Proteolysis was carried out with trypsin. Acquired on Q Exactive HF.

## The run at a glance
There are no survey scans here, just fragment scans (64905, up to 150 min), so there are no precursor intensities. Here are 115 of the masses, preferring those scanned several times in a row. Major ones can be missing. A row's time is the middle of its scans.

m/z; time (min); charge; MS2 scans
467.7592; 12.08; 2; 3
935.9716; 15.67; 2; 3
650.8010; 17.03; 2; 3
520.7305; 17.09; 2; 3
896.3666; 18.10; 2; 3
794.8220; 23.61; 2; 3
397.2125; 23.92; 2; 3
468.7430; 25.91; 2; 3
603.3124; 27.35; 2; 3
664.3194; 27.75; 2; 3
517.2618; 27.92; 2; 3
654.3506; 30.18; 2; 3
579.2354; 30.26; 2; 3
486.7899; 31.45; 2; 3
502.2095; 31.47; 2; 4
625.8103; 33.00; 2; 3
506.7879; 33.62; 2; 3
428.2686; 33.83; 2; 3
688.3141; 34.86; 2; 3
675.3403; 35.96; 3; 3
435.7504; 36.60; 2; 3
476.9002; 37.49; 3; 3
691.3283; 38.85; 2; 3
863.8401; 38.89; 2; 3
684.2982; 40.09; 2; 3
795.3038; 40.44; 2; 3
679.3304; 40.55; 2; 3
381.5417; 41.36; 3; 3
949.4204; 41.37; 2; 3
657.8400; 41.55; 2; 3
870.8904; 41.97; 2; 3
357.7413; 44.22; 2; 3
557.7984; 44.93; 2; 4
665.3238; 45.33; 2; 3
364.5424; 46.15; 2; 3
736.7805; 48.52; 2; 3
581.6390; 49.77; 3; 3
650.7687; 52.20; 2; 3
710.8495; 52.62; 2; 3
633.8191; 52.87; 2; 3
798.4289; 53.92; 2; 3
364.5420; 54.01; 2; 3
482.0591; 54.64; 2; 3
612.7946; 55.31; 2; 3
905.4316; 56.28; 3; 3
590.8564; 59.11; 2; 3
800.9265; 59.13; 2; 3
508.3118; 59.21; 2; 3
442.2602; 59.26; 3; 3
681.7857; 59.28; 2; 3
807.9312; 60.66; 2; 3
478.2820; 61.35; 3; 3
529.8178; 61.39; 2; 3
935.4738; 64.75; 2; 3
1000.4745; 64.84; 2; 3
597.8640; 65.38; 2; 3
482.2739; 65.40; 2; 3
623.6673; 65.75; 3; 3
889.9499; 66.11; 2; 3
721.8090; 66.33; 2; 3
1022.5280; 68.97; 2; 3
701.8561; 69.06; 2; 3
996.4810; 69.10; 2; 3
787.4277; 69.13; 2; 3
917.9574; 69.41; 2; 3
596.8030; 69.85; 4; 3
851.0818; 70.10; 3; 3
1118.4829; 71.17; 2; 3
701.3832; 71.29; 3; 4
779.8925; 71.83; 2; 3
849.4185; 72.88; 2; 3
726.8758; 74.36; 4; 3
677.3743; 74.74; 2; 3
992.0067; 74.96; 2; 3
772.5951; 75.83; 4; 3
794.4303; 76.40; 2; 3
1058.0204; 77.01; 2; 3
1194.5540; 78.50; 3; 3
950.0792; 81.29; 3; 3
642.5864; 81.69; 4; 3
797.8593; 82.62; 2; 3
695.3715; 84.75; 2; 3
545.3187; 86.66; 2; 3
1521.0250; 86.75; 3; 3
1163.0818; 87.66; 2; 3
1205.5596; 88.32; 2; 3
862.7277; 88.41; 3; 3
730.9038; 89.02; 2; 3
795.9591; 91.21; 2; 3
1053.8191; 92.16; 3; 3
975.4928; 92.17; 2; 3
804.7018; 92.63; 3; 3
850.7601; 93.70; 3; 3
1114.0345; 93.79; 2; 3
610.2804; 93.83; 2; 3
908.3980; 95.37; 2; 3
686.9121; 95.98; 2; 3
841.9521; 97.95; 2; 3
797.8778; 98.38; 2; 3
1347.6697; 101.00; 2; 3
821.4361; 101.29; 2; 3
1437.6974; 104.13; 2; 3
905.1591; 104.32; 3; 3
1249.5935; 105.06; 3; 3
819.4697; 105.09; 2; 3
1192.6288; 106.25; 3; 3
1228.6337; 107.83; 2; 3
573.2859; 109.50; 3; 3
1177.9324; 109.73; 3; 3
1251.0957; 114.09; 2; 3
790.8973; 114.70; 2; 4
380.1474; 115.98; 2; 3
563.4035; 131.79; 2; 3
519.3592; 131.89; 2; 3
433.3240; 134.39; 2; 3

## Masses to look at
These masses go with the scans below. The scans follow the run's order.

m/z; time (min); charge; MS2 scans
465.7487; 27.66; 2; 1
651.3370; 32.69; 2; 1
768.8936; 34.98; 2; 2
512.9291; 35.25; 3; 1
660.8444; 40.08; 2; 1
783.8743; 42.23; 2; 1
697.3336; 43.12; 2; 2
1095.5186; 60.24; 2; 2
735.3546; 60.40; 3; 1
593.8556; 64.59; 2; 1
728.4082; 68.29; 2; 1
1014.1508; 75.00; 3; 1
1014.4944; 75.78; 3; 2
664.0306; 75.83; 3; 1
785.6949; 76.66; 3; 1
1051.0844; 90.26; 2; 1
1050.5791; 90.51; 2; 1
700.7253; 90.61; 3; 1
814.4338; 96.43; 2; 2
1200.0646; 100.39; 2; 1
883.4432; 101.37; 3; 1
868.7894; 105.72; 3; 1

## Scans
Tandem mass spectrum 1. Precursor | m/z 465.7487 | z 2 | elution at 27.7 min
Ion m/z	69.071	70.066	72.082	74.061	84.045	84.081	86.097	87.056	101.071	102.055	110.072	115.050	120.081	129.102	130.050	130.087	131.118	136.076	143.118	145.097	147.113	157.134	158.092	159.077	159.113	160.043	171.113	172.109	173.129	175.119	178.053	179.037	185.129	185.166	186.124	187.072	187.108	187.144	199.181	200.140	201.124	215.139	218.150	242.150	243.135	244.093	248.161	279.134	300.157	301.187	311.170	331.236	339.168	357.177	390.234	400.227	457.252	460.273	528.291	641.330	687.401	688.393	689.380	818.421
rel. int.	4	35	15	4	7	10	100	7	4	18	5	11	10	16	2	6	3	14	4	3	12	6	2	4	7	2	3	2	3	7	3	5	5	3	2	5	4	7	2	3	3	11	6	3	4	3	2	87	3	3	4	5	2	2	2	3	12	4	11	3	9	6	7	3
Fragment assignments: 84.05: Imm-E-H2O, 84.08: Imm-K-NH3, 86.10: Imm-L/I, 87.06: Imm-N, 102.06: a1, 129.10: y1-H2O, 130.09: y1-NH3, 147.11: y1, 200.14: y2-H2O, 201.12: y2-NH3, 218.15: y2, 244.09: b2, 331.24: y3, 339.17: b3-H2O, 357.18: b3, 460.27: y4, 687.40: y6
Best hit: ENINEIAK [0.99]

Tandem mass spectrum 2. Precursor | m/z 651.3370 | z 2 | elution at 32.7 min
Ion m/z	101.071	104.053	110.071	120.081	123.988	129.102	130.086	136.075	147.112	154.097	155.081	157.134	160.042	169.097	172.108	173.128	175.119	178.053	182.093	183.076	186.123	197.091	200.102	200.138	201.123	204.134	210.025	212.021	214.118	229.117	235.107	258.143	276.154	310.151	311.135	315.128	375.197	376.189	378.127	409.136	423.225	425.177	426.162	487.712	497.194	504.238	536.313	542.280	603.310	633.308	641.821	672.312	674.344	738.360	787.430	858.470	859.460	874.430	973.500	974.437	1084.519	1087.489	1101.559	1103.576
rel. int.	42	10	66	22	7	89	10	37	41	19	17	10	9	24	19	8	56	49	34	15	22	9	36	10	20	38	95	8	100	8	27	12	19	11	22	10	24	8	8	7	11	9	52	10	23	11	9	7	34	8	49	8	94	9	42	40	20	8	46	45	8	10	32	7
Fragment assignments: 101.07: a1, 172.11: a2, 175.12: y1, 182.09: b2-H2O, 183.08: b2-NH3, 200.10: b2, 201.12: int VE-CO, 229.12: int VE, 310.15: b3-H2O, 311.14: b3-NH3, 315.13: int AQD, 375.20: y3, 425.18: b4-H2O, 426.16: b4-NH3, 497.19: b5-NH3, 504.24: y4, 542.28: y10-H2O²⁺, 603.31: y5, 641.82: prec-H2O²⁺, 674.34: y6, 787.43: y7, 858.47: y8, 973.50: y9, 1084.52: y10-NH3, 1101.56: y10
Best hit: QAQDAIAVEAER as its M+1 isotope [0.90]

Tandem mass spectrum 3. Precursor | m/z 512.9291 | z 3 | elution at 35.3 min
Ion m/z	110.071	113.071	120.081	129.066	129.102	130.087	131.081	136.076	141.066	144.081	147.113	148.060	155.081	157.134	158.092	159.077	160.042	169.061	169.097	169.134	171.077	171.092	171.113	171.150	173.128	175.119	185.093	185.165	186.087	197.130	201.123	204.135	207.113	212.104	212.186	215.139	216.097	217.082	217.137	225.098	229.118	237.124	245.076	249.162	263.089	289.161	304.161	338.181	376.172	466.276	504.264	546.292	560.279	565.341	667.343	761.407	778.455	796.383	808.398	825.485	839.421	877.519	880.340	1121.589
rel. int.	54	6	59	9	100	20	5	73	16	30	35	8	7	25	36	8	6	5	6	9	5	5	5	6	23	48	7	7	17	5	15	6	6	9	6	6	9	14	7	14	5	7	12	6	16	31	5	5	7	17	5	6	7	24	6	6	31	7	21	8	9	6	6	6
Fragment assignments: 136.08: Imm-Y, 158.09: a2, 169.06: b2-NH3, 175.12: y1, 186.09: b2, 466.28: y3, 565.34: y4, 667.34: y11-H2O²⁺, 778.46: y6, 877.52: y7, 1121.59: y9
Best hit: NAETDEVNVVYKR [0.99]

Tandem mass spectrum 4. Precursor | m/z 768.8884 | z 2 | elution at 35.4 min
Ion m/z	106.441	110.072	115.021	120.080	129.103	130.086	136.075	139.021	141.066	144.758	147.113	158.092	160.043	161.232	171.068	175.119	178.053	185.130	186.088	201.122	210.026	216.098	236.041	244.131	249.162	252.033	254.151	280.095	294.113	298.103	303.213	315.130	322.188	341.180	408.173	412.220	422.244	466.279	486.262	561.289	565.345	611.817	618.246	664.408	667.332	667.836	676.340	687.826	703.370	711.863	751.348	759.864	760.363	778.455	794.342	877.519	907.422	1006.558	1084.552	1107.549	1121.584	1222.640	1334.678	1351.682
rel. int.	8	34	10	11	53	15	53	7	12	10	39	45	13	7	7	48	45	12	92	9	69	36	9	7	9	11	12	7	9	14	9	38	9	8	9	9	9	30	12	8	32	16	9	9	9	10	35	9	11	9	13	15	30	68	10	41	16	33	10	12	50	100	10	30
The same neutral mass as scan 3, at another charge and at about the same time. The peaks in common include scan 3's b2, y1, y3, y4, y6, y7 and y9.
Fragment assignments: 136.08: Imm-Y, 158.09: a2, 175.12: y1, 186.09: b2, 298.10: b3-NH3, 303.21: y2, 315.13: b3, 466.28: y3, 565.35: y4, 611.82: y10²⁺, 664.41: y5, 667.33: y11-H2O²⁺, 667.84: y11-NH3²⁺, 676.34: y11²⁺, 711.86: y12²⁺, 760.36: prec-NH3²⁺, 778.46: y6, 877.52: y7, 1006.56: y8, 1121.58: y9, 1222.64: y10, 1334.68: y11-NH3, 1351.68: y11
Best hit: NAETDEVNVVYKR [0.99]

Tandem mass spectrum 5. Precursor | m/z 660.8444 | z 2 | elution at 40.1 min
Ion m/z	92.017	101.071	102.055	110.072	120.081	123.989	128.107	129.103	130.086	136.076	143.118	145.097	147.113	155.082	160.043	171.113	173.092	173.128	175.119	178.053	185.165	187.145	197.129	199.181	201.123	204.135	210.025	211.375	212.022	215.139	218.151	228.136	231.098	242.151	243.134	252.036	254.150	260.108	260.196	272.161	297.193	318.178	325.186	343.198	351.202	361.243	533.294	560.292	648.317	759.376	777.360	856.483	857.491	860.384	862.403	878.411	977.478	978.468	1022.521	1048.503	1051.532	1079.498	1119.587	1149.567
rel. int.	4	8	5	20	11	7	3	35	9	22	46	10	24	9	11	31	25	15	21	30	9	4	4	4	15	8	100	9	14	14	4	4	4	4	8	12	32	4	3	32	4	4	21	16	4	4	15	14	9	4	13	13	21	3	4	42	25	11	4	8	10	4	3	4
Fragment assignments: 102.06: Imm-E, 129.10: y1-H2O, 130.09: y1-NH3, 143.12: a2, 147.11: y1, 171.11: b2, 254.15: b3-H2O, 260.20: y2, 272.16: b3, 325.19: b4-H2O, 343.20: b4, 361.24: y3, 533.29: y5, 648.32: y6, 777.36: y7, 878.41: y8, 977.48: y9, 1149.57: y11
Best hit: GITAVTEDGDTIK as its M+1 isotope [0.99]

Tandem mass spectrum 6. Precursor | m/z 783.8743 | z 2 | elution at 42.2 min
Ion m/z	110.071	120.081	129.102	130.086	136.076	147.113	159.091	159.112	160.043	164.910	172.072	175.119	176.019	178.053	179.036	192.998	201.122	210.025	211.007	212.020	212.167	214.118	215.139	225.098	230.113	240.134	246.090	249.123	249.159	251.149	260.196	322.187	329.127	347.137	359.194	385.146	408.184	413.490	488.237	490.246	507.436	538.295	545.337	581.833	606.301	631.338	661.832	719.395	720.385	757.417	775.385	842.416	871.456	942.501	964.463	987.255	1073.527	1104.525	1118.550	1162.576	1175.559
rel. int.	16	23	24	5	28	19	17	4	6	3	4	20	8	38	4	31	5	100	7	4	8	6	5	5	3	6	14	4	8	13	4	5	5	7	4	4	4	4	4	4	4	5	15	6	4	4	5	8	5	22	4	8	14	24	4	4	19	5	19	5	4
Fragment assignments: 120.08: Imm-F, 175.12: y1, 246.09: b2, 329.13: b3-H2O, 347.14: b3, 545.34: y4, 757.42: y6, 871.46: y7, 942.50: y8, 1073.53: y9
Best hit: MNTFMANPDKIER [0.99]

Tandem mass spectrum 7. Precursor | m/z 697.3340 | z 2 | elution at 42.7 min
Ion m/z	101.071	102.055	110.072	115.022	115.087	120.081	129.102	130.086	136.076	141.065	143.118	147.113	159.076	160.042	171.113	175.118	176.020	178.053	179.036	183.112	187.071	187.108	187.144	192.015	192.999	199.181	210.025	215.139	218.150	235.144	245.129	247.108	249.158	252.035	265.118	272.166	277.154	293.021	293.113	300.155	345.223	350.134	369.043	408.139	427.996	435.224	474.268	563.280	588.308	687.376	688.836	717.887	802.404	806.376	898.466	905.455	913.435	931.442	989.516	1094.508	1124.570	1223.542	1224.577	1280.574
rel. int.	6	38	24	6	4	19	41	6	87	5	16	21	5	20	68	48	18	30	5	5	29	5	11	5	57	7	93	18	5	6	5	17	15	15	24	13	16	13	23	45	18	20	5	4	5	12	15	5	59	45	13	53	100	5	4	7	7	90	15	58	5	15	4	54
Fragment assignments: 102.06: Imm-E, 136.08: Imm-Y, 143.12: a2, 159.08: int GE-CO, 171.11: b2, 175.12: y1, 187.07: int GE, 265.12: int EY-CO, 293.11: int EY, 300.16: b3, 345.22: y3, 350.13: int GEY, 408.14: int YED, 474.27: y4, 588.31: y5, 687.38: y6, 802.40: y7, 913.44: y8-H2O, 931.44: y8, 1094.51: y9, 1223.54: y10, 1280.57: y11
Best hit: IGEYEDVNEAVR [0.99]

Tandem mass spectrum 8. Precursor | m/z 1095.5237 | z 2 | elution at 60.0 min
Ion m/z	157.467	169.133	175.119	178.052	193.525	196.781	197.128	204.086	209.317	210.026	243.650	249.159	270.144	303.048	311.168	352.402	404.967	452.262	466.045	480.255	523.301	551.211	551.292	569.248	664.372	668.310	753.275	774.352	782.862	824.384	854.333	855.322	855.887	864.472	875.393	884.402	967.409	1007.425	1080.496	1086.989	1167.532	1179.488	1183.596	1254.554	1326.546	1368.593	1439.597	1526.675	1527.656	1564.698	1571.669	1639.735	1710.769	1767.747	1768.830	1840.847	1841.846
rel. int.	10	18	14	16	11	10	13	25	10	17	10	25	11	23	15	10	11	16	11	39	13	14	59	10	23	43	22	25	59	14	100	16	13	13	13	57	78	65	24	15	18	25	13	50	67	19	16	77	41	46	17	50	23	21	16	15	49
Fragment assignments: 175.12: y1, 452.26: a5, 480.26: b5, 551.29: b6, 569.25: y4, 664.37: b7, 668.31: y5, 855.89: y15²⁺, 864.47: b9, 1007.43: y8, 1086.99: prec-NH3²⁺, 1179.49: y10, 1183.60: b12, 1326.55: y11, 1526.68: y13, 1639.74: y14, 1710.77: y15
Best hit: ALASHALSIFGDHSDVYAC(+57.02)R [0.90]

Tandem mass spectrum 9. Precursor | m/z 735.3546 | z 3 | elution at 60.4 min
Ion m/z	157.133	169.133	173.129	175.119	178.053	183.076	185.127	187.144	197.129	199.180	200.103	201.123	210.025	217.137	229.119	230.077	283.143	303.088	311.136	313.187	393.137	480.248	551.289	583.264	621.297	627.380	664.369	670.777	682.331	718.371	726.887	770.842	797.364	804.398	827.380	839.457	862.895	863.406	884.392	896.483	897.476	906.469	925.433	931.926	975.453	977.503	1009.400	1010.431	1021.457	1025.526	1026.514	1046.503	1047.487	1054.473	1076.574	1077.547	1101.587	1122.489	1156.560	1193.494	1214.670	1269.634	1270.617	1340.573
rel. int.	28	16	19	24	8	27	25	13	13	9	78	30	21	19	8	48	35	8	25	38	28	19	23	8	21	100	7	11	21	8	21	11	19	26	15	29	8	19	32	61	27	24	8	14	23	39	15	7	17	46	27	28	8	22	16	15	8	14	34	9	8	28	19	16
Relative to scan 8, this peptide measures about 14.01 Da heavier. The peaks in common include that scan's b5, b6, b7 and y1. Shifted by that mass: scan 8's y4 to 583.26, y5 to 682.33, y8 to 1021.46, y10 to 1193.49, y11 to 1340.57.
Fragment assignments: 157.13: a2, 175.12: y1, 185.13: b2, 480.25: b5, 551.29: b6, 583.26: y4, 664.37: b7, 670.78: y11²⁺, 682.33: y5, 770.84: y13²⁺, 797.36: y6, 827.38: y14²⁺, 862.90: y15²⁺, 884.39: y7, 1021.46: y8, 1193.49: y10, 1340.57: y11
Best hit: ALASHALSIFGDHSDVYAC(+71.04)R [0.70]

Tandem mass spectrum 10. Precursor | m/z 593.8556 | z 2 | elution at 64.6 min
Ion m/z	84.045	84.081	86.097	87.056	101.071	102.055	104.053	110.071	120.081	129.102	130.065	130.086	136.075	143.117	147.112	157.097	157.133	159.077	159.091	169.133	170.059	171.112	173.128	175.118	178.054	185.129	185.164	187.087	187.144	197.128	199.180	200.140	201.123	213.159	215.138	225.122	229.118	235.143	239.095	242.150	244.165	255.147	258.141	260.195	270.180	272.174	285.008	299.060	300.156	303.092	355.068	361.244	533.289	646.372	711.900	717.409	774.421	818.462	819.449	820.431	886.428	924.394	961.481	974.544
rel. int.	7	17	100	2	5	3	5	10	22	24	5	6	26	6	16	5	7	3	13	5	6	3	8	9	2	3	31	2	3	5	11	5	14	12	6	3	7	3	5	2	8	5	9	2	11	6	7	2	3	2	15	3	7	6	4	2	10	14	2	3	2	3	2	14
Fragment assignments: 84.08: Imm-K-NH3, 86.10: Imm-L/I, 129.10: y1-H2O, 130.09: y1-NH3, 147.11: y1, 185.16: a2, 213.16: b2, 242.15: int ALG, 258.14: int GVT, 260.20: y2, 270.18: b3, 361.24: y3, 533.29: y5, 646.37: y6, 717.41: y7, 818.46: y8, 974.54: y10
Best hit: VLGVTALGDTLK [0.99]

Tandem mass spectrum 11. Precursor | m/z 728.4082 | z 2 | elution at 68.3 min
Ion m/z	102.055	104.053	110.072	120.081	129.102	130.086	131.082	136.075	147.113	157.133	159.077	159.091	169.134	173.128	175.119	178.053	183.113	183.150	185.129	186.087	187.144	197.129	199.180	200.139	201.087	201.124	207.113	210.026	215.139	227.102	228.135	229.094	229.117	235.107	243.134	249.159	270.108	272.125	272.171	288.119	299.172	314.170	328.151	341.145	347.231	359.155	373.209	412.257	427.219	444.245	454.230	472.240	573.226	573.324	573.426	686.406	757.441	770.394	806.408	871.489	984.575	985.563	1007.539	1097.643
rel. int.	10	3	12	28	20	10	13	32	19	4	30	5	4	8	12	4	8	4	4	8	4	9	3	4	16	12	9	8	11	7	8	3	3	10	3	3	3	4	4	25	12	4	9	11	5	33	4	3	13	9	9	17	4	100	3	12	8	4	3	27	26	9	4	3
Fragment assignments: 102.06: Imm-E, 129.10: y1-H2O, 130.09: y1-NH3, 131.08: a2, 147.11: y1, 157.13: int AL-CO, 159.08: b2, 173.13: int TV-CO, 183.11: int TV-H2O, 185.13: int AL, 186.09: int NA, 200.14: int IN-CO, 201.09: int AE, 201.12: int TV, 227.10: int PE, 228.14: int IN, 270.11: b3-H2O, 272.13: int AEA, 288.12: b3, 299.17: int INA, 314.17: int EAL, 328.15: int PET, 341.15: b4-H2O, 347.23: y3, 359.16: b4, 412.26: int ALIN, 427.22: int PETV, 444.25: a5, 454.23: b5-H2O, 472.24: b5, 573.32: y5, 686.41: y6, 757.44: y7, 770.39: b8, 871.49: y8, 984.58: y9, 1097.64: y10
Best hit: SAEALINAIPETVK [0.99]

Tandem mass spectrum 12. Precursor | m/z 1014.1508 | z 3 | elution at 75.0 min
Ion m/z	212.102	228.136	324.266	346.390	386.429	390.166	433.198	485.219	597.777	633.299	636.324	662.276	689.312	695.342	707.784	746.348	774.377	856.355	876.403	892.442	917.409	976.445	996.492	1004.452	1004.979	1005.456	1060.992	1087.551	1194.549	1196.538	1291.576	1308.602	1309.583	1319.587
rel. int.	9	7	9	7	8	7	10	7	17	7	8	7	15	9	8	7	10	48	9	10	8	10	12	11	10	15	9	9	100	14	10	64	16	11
Fragment assignments: 212.10: int NP, 390.17: int PYE, 433.20: y3, 485.22: y8²⁺, 597.78: y11²⁺, 662.28: y5, 689.31: b6, 856.36: y7, 876.40: y16²⁺, 917.41: b8, 1087.55: b10, 1194.55: y11, 1291.58: y12-NH3, 1308.60: y12
Best hit: LPYEDALDGISNTQTINPGALGHNDEER as its M+1 isotope [0.80]

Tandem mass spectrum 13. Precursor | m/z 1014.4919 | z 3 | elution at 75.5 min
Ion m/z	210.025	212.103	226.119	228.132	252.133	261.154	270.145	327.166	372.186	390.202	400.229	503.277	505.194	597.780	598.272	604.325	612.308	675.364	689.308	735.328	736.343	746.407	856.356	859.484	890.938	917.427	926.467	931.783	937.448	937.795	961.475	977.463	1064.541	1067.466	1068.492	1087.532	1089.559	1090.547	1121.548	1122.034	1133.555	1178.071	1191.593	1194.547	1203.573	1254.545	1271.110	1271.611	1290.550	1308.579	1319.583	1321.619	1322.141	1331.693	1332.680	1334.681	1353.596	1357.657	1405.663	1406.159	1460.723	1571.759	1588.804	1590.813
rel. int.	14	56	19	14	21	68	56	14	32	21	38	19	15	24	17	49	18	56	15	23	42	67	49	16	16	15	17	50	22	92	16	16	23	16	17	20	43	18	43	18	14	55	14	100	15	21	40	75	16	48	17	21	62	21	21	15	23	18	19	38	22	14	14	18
Fragment assignments: 597.78: y11²⁺, 689.31: b6, 856.36: y7, 917.43: b8, 1087.53: b10, 1194.55: y11, 1406.16: y26-H2O²⁺
Best hit: LPYEDALDGISNTQTINPGALGHNDEER as its M+2 isotope [0.45] / LPYEDALDGISN(+0.98)TQTINPGALGHNDEER as its M+1 isotope [0.10]

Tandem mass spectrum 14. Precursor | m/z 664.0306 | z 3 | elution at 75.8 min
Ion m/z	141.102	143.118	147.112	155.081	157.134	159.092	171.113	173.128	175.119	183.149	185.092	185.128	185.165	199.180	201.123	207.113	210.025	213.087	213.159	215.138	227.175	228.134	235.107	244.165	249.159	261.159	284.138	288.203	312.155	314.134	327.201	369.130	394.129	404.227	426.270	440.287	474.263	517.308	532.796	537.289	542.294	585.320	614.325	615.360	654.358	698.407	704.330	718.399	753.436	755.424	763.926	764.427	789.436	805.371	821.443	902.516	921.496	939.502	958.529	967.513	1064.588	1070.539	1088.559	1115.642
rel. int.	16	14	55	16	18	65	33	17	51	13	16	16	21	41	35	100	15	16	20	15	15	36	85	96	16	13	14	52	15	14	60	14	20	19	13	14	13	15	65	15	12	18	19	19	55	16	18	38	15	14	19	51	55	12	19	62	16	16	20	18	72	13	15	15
Fragment assignments: 147.11: y1, 159.09: Imm-W, 207.11: a2, 235.11: b2, 244.17: y2, 314.13: int DPT, 327.20: int PTK, 440.29: int PTKI, 615.36: y5, 755.42: y13-NH3²⁺, 763.93: y13²⁺, 764.43: y13²⁺ isotope, 821.44: y14²⁺, 958.53: y8, 1070.54: y9-NH3
Best hit: YAIDPTKIETELGWKPK as its M+1 isotope [0.85]

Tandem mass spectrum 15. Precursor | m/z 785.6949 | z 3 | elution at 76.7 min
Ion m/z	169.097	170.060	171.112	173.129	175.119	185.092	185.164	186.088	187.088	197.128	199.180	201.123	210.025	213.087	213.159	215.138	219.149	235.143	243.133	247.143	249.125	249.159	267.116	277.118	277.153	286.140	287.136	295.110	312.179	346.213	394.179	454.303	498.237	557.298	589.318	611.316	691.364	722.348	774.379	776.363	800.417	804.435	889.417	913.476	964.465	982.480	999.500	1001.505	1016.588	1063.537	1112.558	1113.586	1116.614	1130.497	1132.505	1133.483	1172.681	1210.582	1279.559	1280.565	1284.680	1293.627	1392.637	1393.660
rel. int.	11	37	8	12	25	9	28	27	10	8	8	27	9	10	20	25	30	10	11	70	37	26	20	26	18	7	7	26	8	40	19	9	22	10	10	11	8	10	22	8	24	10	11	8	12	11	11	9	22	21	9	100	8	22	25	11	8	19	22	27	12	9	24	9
Fragment assignments: 175.12: y1, 249.13: a2, 277.12: b2, 312.18: y2, 498.24: y4, 611.32: y5, 774.38: y6, 889.42: y7, 1132.51: y9, 1279.56: y10, 1280.57: y10 isotope, 1392.64: y11
Best hit: FEDPDGSTIIFDQDYLGEHR as its M+1 isotope [0.99]

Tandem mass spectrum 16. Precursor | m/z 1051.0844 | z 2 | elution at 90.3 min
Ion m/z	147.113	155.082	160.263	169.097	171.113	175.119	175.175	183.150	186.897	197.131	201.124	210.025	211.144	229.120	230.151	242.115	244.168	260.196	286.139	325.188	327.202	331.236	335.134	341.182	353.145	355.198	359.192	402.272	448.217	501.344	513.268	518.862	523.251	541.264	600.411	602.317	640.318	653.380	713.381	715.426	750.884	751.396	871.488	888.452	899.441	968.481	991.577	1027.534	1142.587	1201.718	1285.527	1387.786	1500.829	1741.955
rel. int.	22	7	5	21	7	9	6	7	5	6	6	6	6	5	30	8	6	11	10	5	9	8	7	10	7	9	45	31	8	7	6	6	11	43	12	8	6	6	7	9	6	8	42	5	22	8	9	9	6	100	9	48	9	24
Fragment assignments: 147.11: y1, 155.08: int PG, 171.11: int LG, 183.15: int PL-CO, 201.12: int SL, 211.14: int PL, 229.12: int LD, 230.15: b2, 242.12: int PGS, 260.20: y2, 331.24: y3, 341.18: b3-H2O, 355.20: int KEP, 359.19: b3, 402.27: y4, 501.34: y5, 513.27: b5, 541.26: int PGSLGE, 600.41: y6, 602.32: int PLYLD, 713.38: b7, 715.43: y7, 750.88: b14²⁺, 871.49: y17²⁺, 899.44: b9, 991.58: y9, 1201.72: y11, 1387.79: y13, 1741.96: y17
Best hit: TKEPGSLGEPLYLDVVAALK as its M+1 isotope [0.99]

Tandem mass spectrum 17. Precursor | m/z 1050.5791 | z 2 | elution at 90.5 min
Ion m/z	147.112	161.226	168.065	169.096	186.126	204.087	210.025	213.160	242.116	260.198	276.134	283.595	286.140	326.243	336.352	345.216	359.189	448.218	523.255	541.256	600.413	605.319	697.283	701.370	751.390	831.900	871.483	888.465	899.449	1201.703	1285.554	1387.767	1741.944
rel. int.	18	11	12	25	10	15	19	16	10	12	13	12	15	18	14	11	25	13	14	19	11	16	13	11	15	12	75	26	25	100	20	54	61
Fragment assignments: 147.11: y1, 260.20: y2, 359.19: b3, 541.26: int PGSLGE, 600.41: y6, 871.48: y17²⁺, 899.45: b9, 1201.70: y11, 1387.77: y13, 1741.94: y17
Best hit: TKEPGSLGEPLYLDVVAALK [0.90]

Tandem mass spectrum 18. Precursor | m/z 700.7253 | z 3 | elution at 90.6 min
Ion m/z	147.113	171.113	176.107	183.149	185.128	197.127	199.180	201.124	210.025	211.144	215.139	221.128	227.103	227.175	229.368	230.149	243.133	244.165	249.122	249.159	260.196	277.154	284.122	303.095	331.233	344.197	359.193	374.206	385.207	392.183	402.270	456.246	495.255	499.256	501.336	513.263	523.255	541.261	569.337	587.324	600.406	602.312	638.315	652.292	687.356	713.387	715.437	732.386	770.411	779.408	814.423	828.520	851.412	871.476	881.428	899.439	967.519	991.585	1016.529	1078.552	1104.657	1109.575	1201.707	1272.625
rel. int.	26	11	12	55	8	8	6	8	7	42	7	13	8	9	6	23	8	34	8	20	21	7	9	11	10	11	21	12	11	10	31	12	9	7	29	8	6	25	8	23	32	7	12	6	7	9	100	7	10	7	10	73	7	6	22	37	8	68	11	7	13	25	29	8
Same neutral mass as scan 17, at another charge and at about the same time. Recurring here: scan 17's b3, b9, y1, y2, y6, y11 and y17²⁺.
Fragment assignments: 147.11: y1, 171.11: int LG, 183.15: int PL-CO, 185.13: int AL, 201.12: int SL, 211.14: int PL, 227.10: int EP, 230.15: b2, 249.16: int LY-CO, 260.20: y2, 277.15: int LY, 284.12: int EPG, 331.23: y3, 359.19: b3, 374.21: int PLY, 385.21: int DVVA, 392.18: int YLD, 402.27: y4, 456.25: b4, 495.26: b5-H2O, 501.34: y5, 513.26: b5, 541.26: int PGSLGE, 600.41: y6, 713.39: b7, 715.44: y7, 770.41: b8, 828.52: y8, 871.48: y17²⁺, 881.43: b9-H2O, 899.44: b9, 991.59: y9, 1104.66: y10, 1109.58: b11, 1201.71: y11, 1272.63: b12
Best hit: TKEPGSLGEPLYLDVVAALK [0.99]

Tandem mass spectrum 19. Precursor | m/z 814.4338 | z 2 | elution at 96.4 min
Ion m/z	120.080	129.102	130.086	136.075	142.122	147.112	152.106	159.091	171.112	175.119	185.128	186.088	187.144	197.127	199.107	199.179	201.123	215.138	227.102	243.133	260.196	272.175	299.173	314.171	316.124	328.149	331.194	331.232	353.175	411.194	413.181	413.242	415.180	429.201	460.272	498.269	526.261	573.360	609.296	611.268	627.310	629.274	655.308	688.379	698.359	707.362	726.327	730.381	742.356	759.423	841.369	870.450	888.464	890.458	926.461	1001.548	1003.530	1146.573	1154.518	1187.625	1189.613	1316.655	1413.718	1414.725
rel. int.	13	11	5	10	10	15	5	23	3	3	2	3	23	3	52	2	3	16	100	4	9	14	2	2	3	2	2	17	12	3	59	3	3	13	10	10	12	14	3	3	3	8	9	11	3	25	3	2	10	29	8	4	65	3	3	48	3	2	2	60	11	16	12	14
Fragment assignments: 129.10: y1-H2O, 130.09: y1-NH3, 147.11: y1, 159.09: Imm-W, 171.11: int TP-CO, 185.13: int AL, 187.14: a2, 197.13: b2-H2O, 199.11: int TP, 215.14: b2, 227.10: int PE, 243.13: int IE, 260.20: y2, 314.17: int IEA, 328.15: int TPE, 331.23: y3, 413.18: int PEW, 460.27: y4, 526.26: int PEWI, 573.36: y5, 609.30: b5-H2O, 627.31: b5, 655.31: int PEWIE, 688.38: y6, 698.36: y12-H2O²⁺, 707.36: y12²⁺, 759.42: y7, 870.45: y8-H2O, 888.46: y8, 1001.55: y9, 1187.63: y10, 1316.66: y11, 1413.72: y12, 1414.73: y12 isotope
Best hit: LTPEWIEADLEALK [0.99]

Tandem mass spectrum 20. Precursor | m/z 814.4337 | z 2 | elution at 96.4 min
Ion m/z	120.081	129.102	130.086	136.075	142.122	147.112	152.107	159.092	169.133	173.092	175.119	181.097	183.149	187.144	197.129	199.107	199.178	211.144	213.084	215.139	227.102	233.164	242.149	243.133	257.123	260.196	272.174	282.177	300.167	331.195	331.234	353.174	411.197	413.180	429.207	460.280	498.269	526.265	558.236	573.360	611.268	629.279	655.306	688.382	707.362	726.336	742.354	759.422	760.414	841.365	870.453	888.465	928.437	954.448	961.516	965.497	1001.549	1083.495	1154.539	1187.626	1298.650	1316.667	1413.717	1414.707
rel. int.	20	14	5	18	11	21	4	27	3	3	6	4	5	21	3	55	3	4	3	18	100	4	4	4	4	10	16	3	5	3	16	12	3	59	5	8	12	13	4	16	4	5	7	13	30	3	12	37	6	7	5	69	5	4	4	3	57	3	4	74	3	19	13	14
The same precursor as scan 19 and at about the same time. Shared peaks include that scan's y6, y7, y8, y9, y10, y11, y12 and y12²⁺.
Fragment assignments: 129.10: y1-H2O, 130.09: y1-NH3, 147.11: y1, 159.09: Imm-W, 181.10: int TP-H2O, 187.14: a2, 197.13: b2-H2O, 199.11: int TP, 215.14: b2, 227.10: int PE, 243.13: int IE, 260.20: y2, 331.23: y3, 413.18: int PEW, 460.28: y4, 526.27: int PEWI, 573.36: y5, 655.31: int PEWIE, 688.38: y6, 707.36: y12²⁺, 759.42: y7, 870.45: y8-H2O, 888.47: y8, 1001.55: y9, 1187.63: y10, 1298.65: y11-H2O, 1316.67: y11, 1413.72: y12
Best hit: LTPEWIEADLEALK [0.99]

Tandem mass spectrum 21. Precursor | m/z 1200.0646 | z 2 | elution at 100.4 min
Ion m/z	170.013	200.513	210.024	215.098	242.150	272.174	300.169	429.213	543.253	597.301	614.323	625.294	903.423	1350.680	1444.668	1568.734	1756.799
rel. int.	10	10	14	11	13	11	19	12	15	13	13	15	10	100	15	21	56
Fragment assignments: 272.17: a2, 300.17: b2, 429.21: b3, 543.25: b4, 625.29: b5-NH3, 1350.68: y12, 1568.73: y14, 1756.80: y16
Best hit: WLENVGMSMPTTTDEFEAVLK as its M+1 isotope [0.90]

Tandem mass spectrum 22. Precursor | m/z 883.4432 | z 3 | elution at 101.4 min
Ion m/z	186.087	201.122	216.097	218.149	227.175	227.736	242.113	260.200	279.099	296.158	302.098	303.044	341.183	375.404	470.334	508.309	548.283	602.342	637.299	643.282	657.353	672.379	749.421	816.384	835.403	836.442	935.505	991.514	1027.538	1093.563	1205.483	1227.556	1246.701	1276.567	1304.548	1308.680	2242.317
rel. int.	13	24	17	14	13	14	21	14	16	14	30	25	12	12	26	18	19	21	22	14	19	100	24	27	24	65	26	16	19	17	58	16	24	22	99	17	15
Fragment assignments: 201.12: y2-NH3, 218.15: y2, 296.16: int PPT, 508.31: int PPTLV, 602.34: y6, 672.38: y13²⁺, 749.42: y7, 836.44: y8, 935.51: y9, 1205.48: b11, 1246.70: y12, 1304.55: b12
Best hit: DSMSGTFNHIDVPPTLVSFAVDVAK as its M+1 isotope [0.90]

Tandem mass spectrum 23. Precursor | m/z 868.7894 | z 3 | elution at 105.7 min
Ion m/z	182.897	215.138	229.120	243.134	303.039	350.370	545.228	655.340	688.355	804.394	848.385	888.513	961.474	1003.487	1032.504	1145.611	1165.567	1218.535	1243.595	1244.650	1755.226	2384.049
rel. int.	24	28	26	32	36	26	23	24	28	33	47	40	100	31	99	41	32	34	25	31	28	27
Fragment assignments: 215.14: a2, 243.13: b2, 688.36: y7, 804.39: b7, 848.39: y8, 961.47: y9, 1032.50: y10, 1145.61: y11, 1244.65: y12
Best hit: IEYVDLAAANDAIVIALC(+57.02)NGEGIAK as its M+1 isotope [0.85]

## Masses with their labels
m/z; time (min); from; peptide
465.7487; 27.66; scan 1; ENINEIAK
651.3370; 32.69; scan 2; QAQDAIAVEAER as its M+1 isotope
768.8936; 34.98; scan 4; NAETDEVNVVYKR
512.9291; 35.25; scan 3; NAETDEVNVVYKR
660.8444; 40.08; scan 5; GITAVTEDGDTIK as its M+1 isotope
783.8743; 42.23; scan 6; MNTFMANPDKIER
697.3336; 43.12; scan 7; IGEYEDVNEAVR
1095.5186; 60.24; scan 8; ALASHALSIFGDHSDVYAC(+57.02)R
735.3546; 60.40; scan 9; ALASHALSIFGDHSDVYAC(+71.04)R (uncertain)
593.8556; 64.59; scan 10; VLGVTALGDTLK
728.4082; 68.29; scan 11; SAEALINAIPETVK
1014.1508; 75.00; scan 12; LPYEDALDGISNTQTINPGALGHNDEER as its M+1 isotope (uncertain)
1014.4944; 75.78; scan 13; LPYEDALDGISNTQTINPGALGHNDEER as its M+2 isotope (only a guess)
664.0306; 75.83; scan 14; YAIDPTKIETELGWKPK as its M+1 isotope
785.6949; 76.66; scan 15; FEDPDGSTIIFDQDYLGEHR as its M+1 isotope
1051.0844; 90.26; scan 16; TKEPGSLGEPLYLDVVAALK as its M+1 isotope
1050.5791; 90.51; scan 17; TKEPGSLGEPLYLDVVAALK
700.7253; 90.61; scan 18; TKEPGSLGEPLYLDVVAALK
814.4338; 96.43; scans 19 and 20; LTPEWIEADLEALK
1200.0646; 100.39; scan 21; WLENVGMSMPTTTDEFEAVLK as its M+1 isotope
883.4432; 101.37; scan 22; DSMSGTFNHIDVPPTLVSFAVDVAK as its M+1 isotope
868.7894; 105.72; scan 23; IEYVDLAAANDAIVIALC(+57.02)NGEGIAK as its M+1 isotope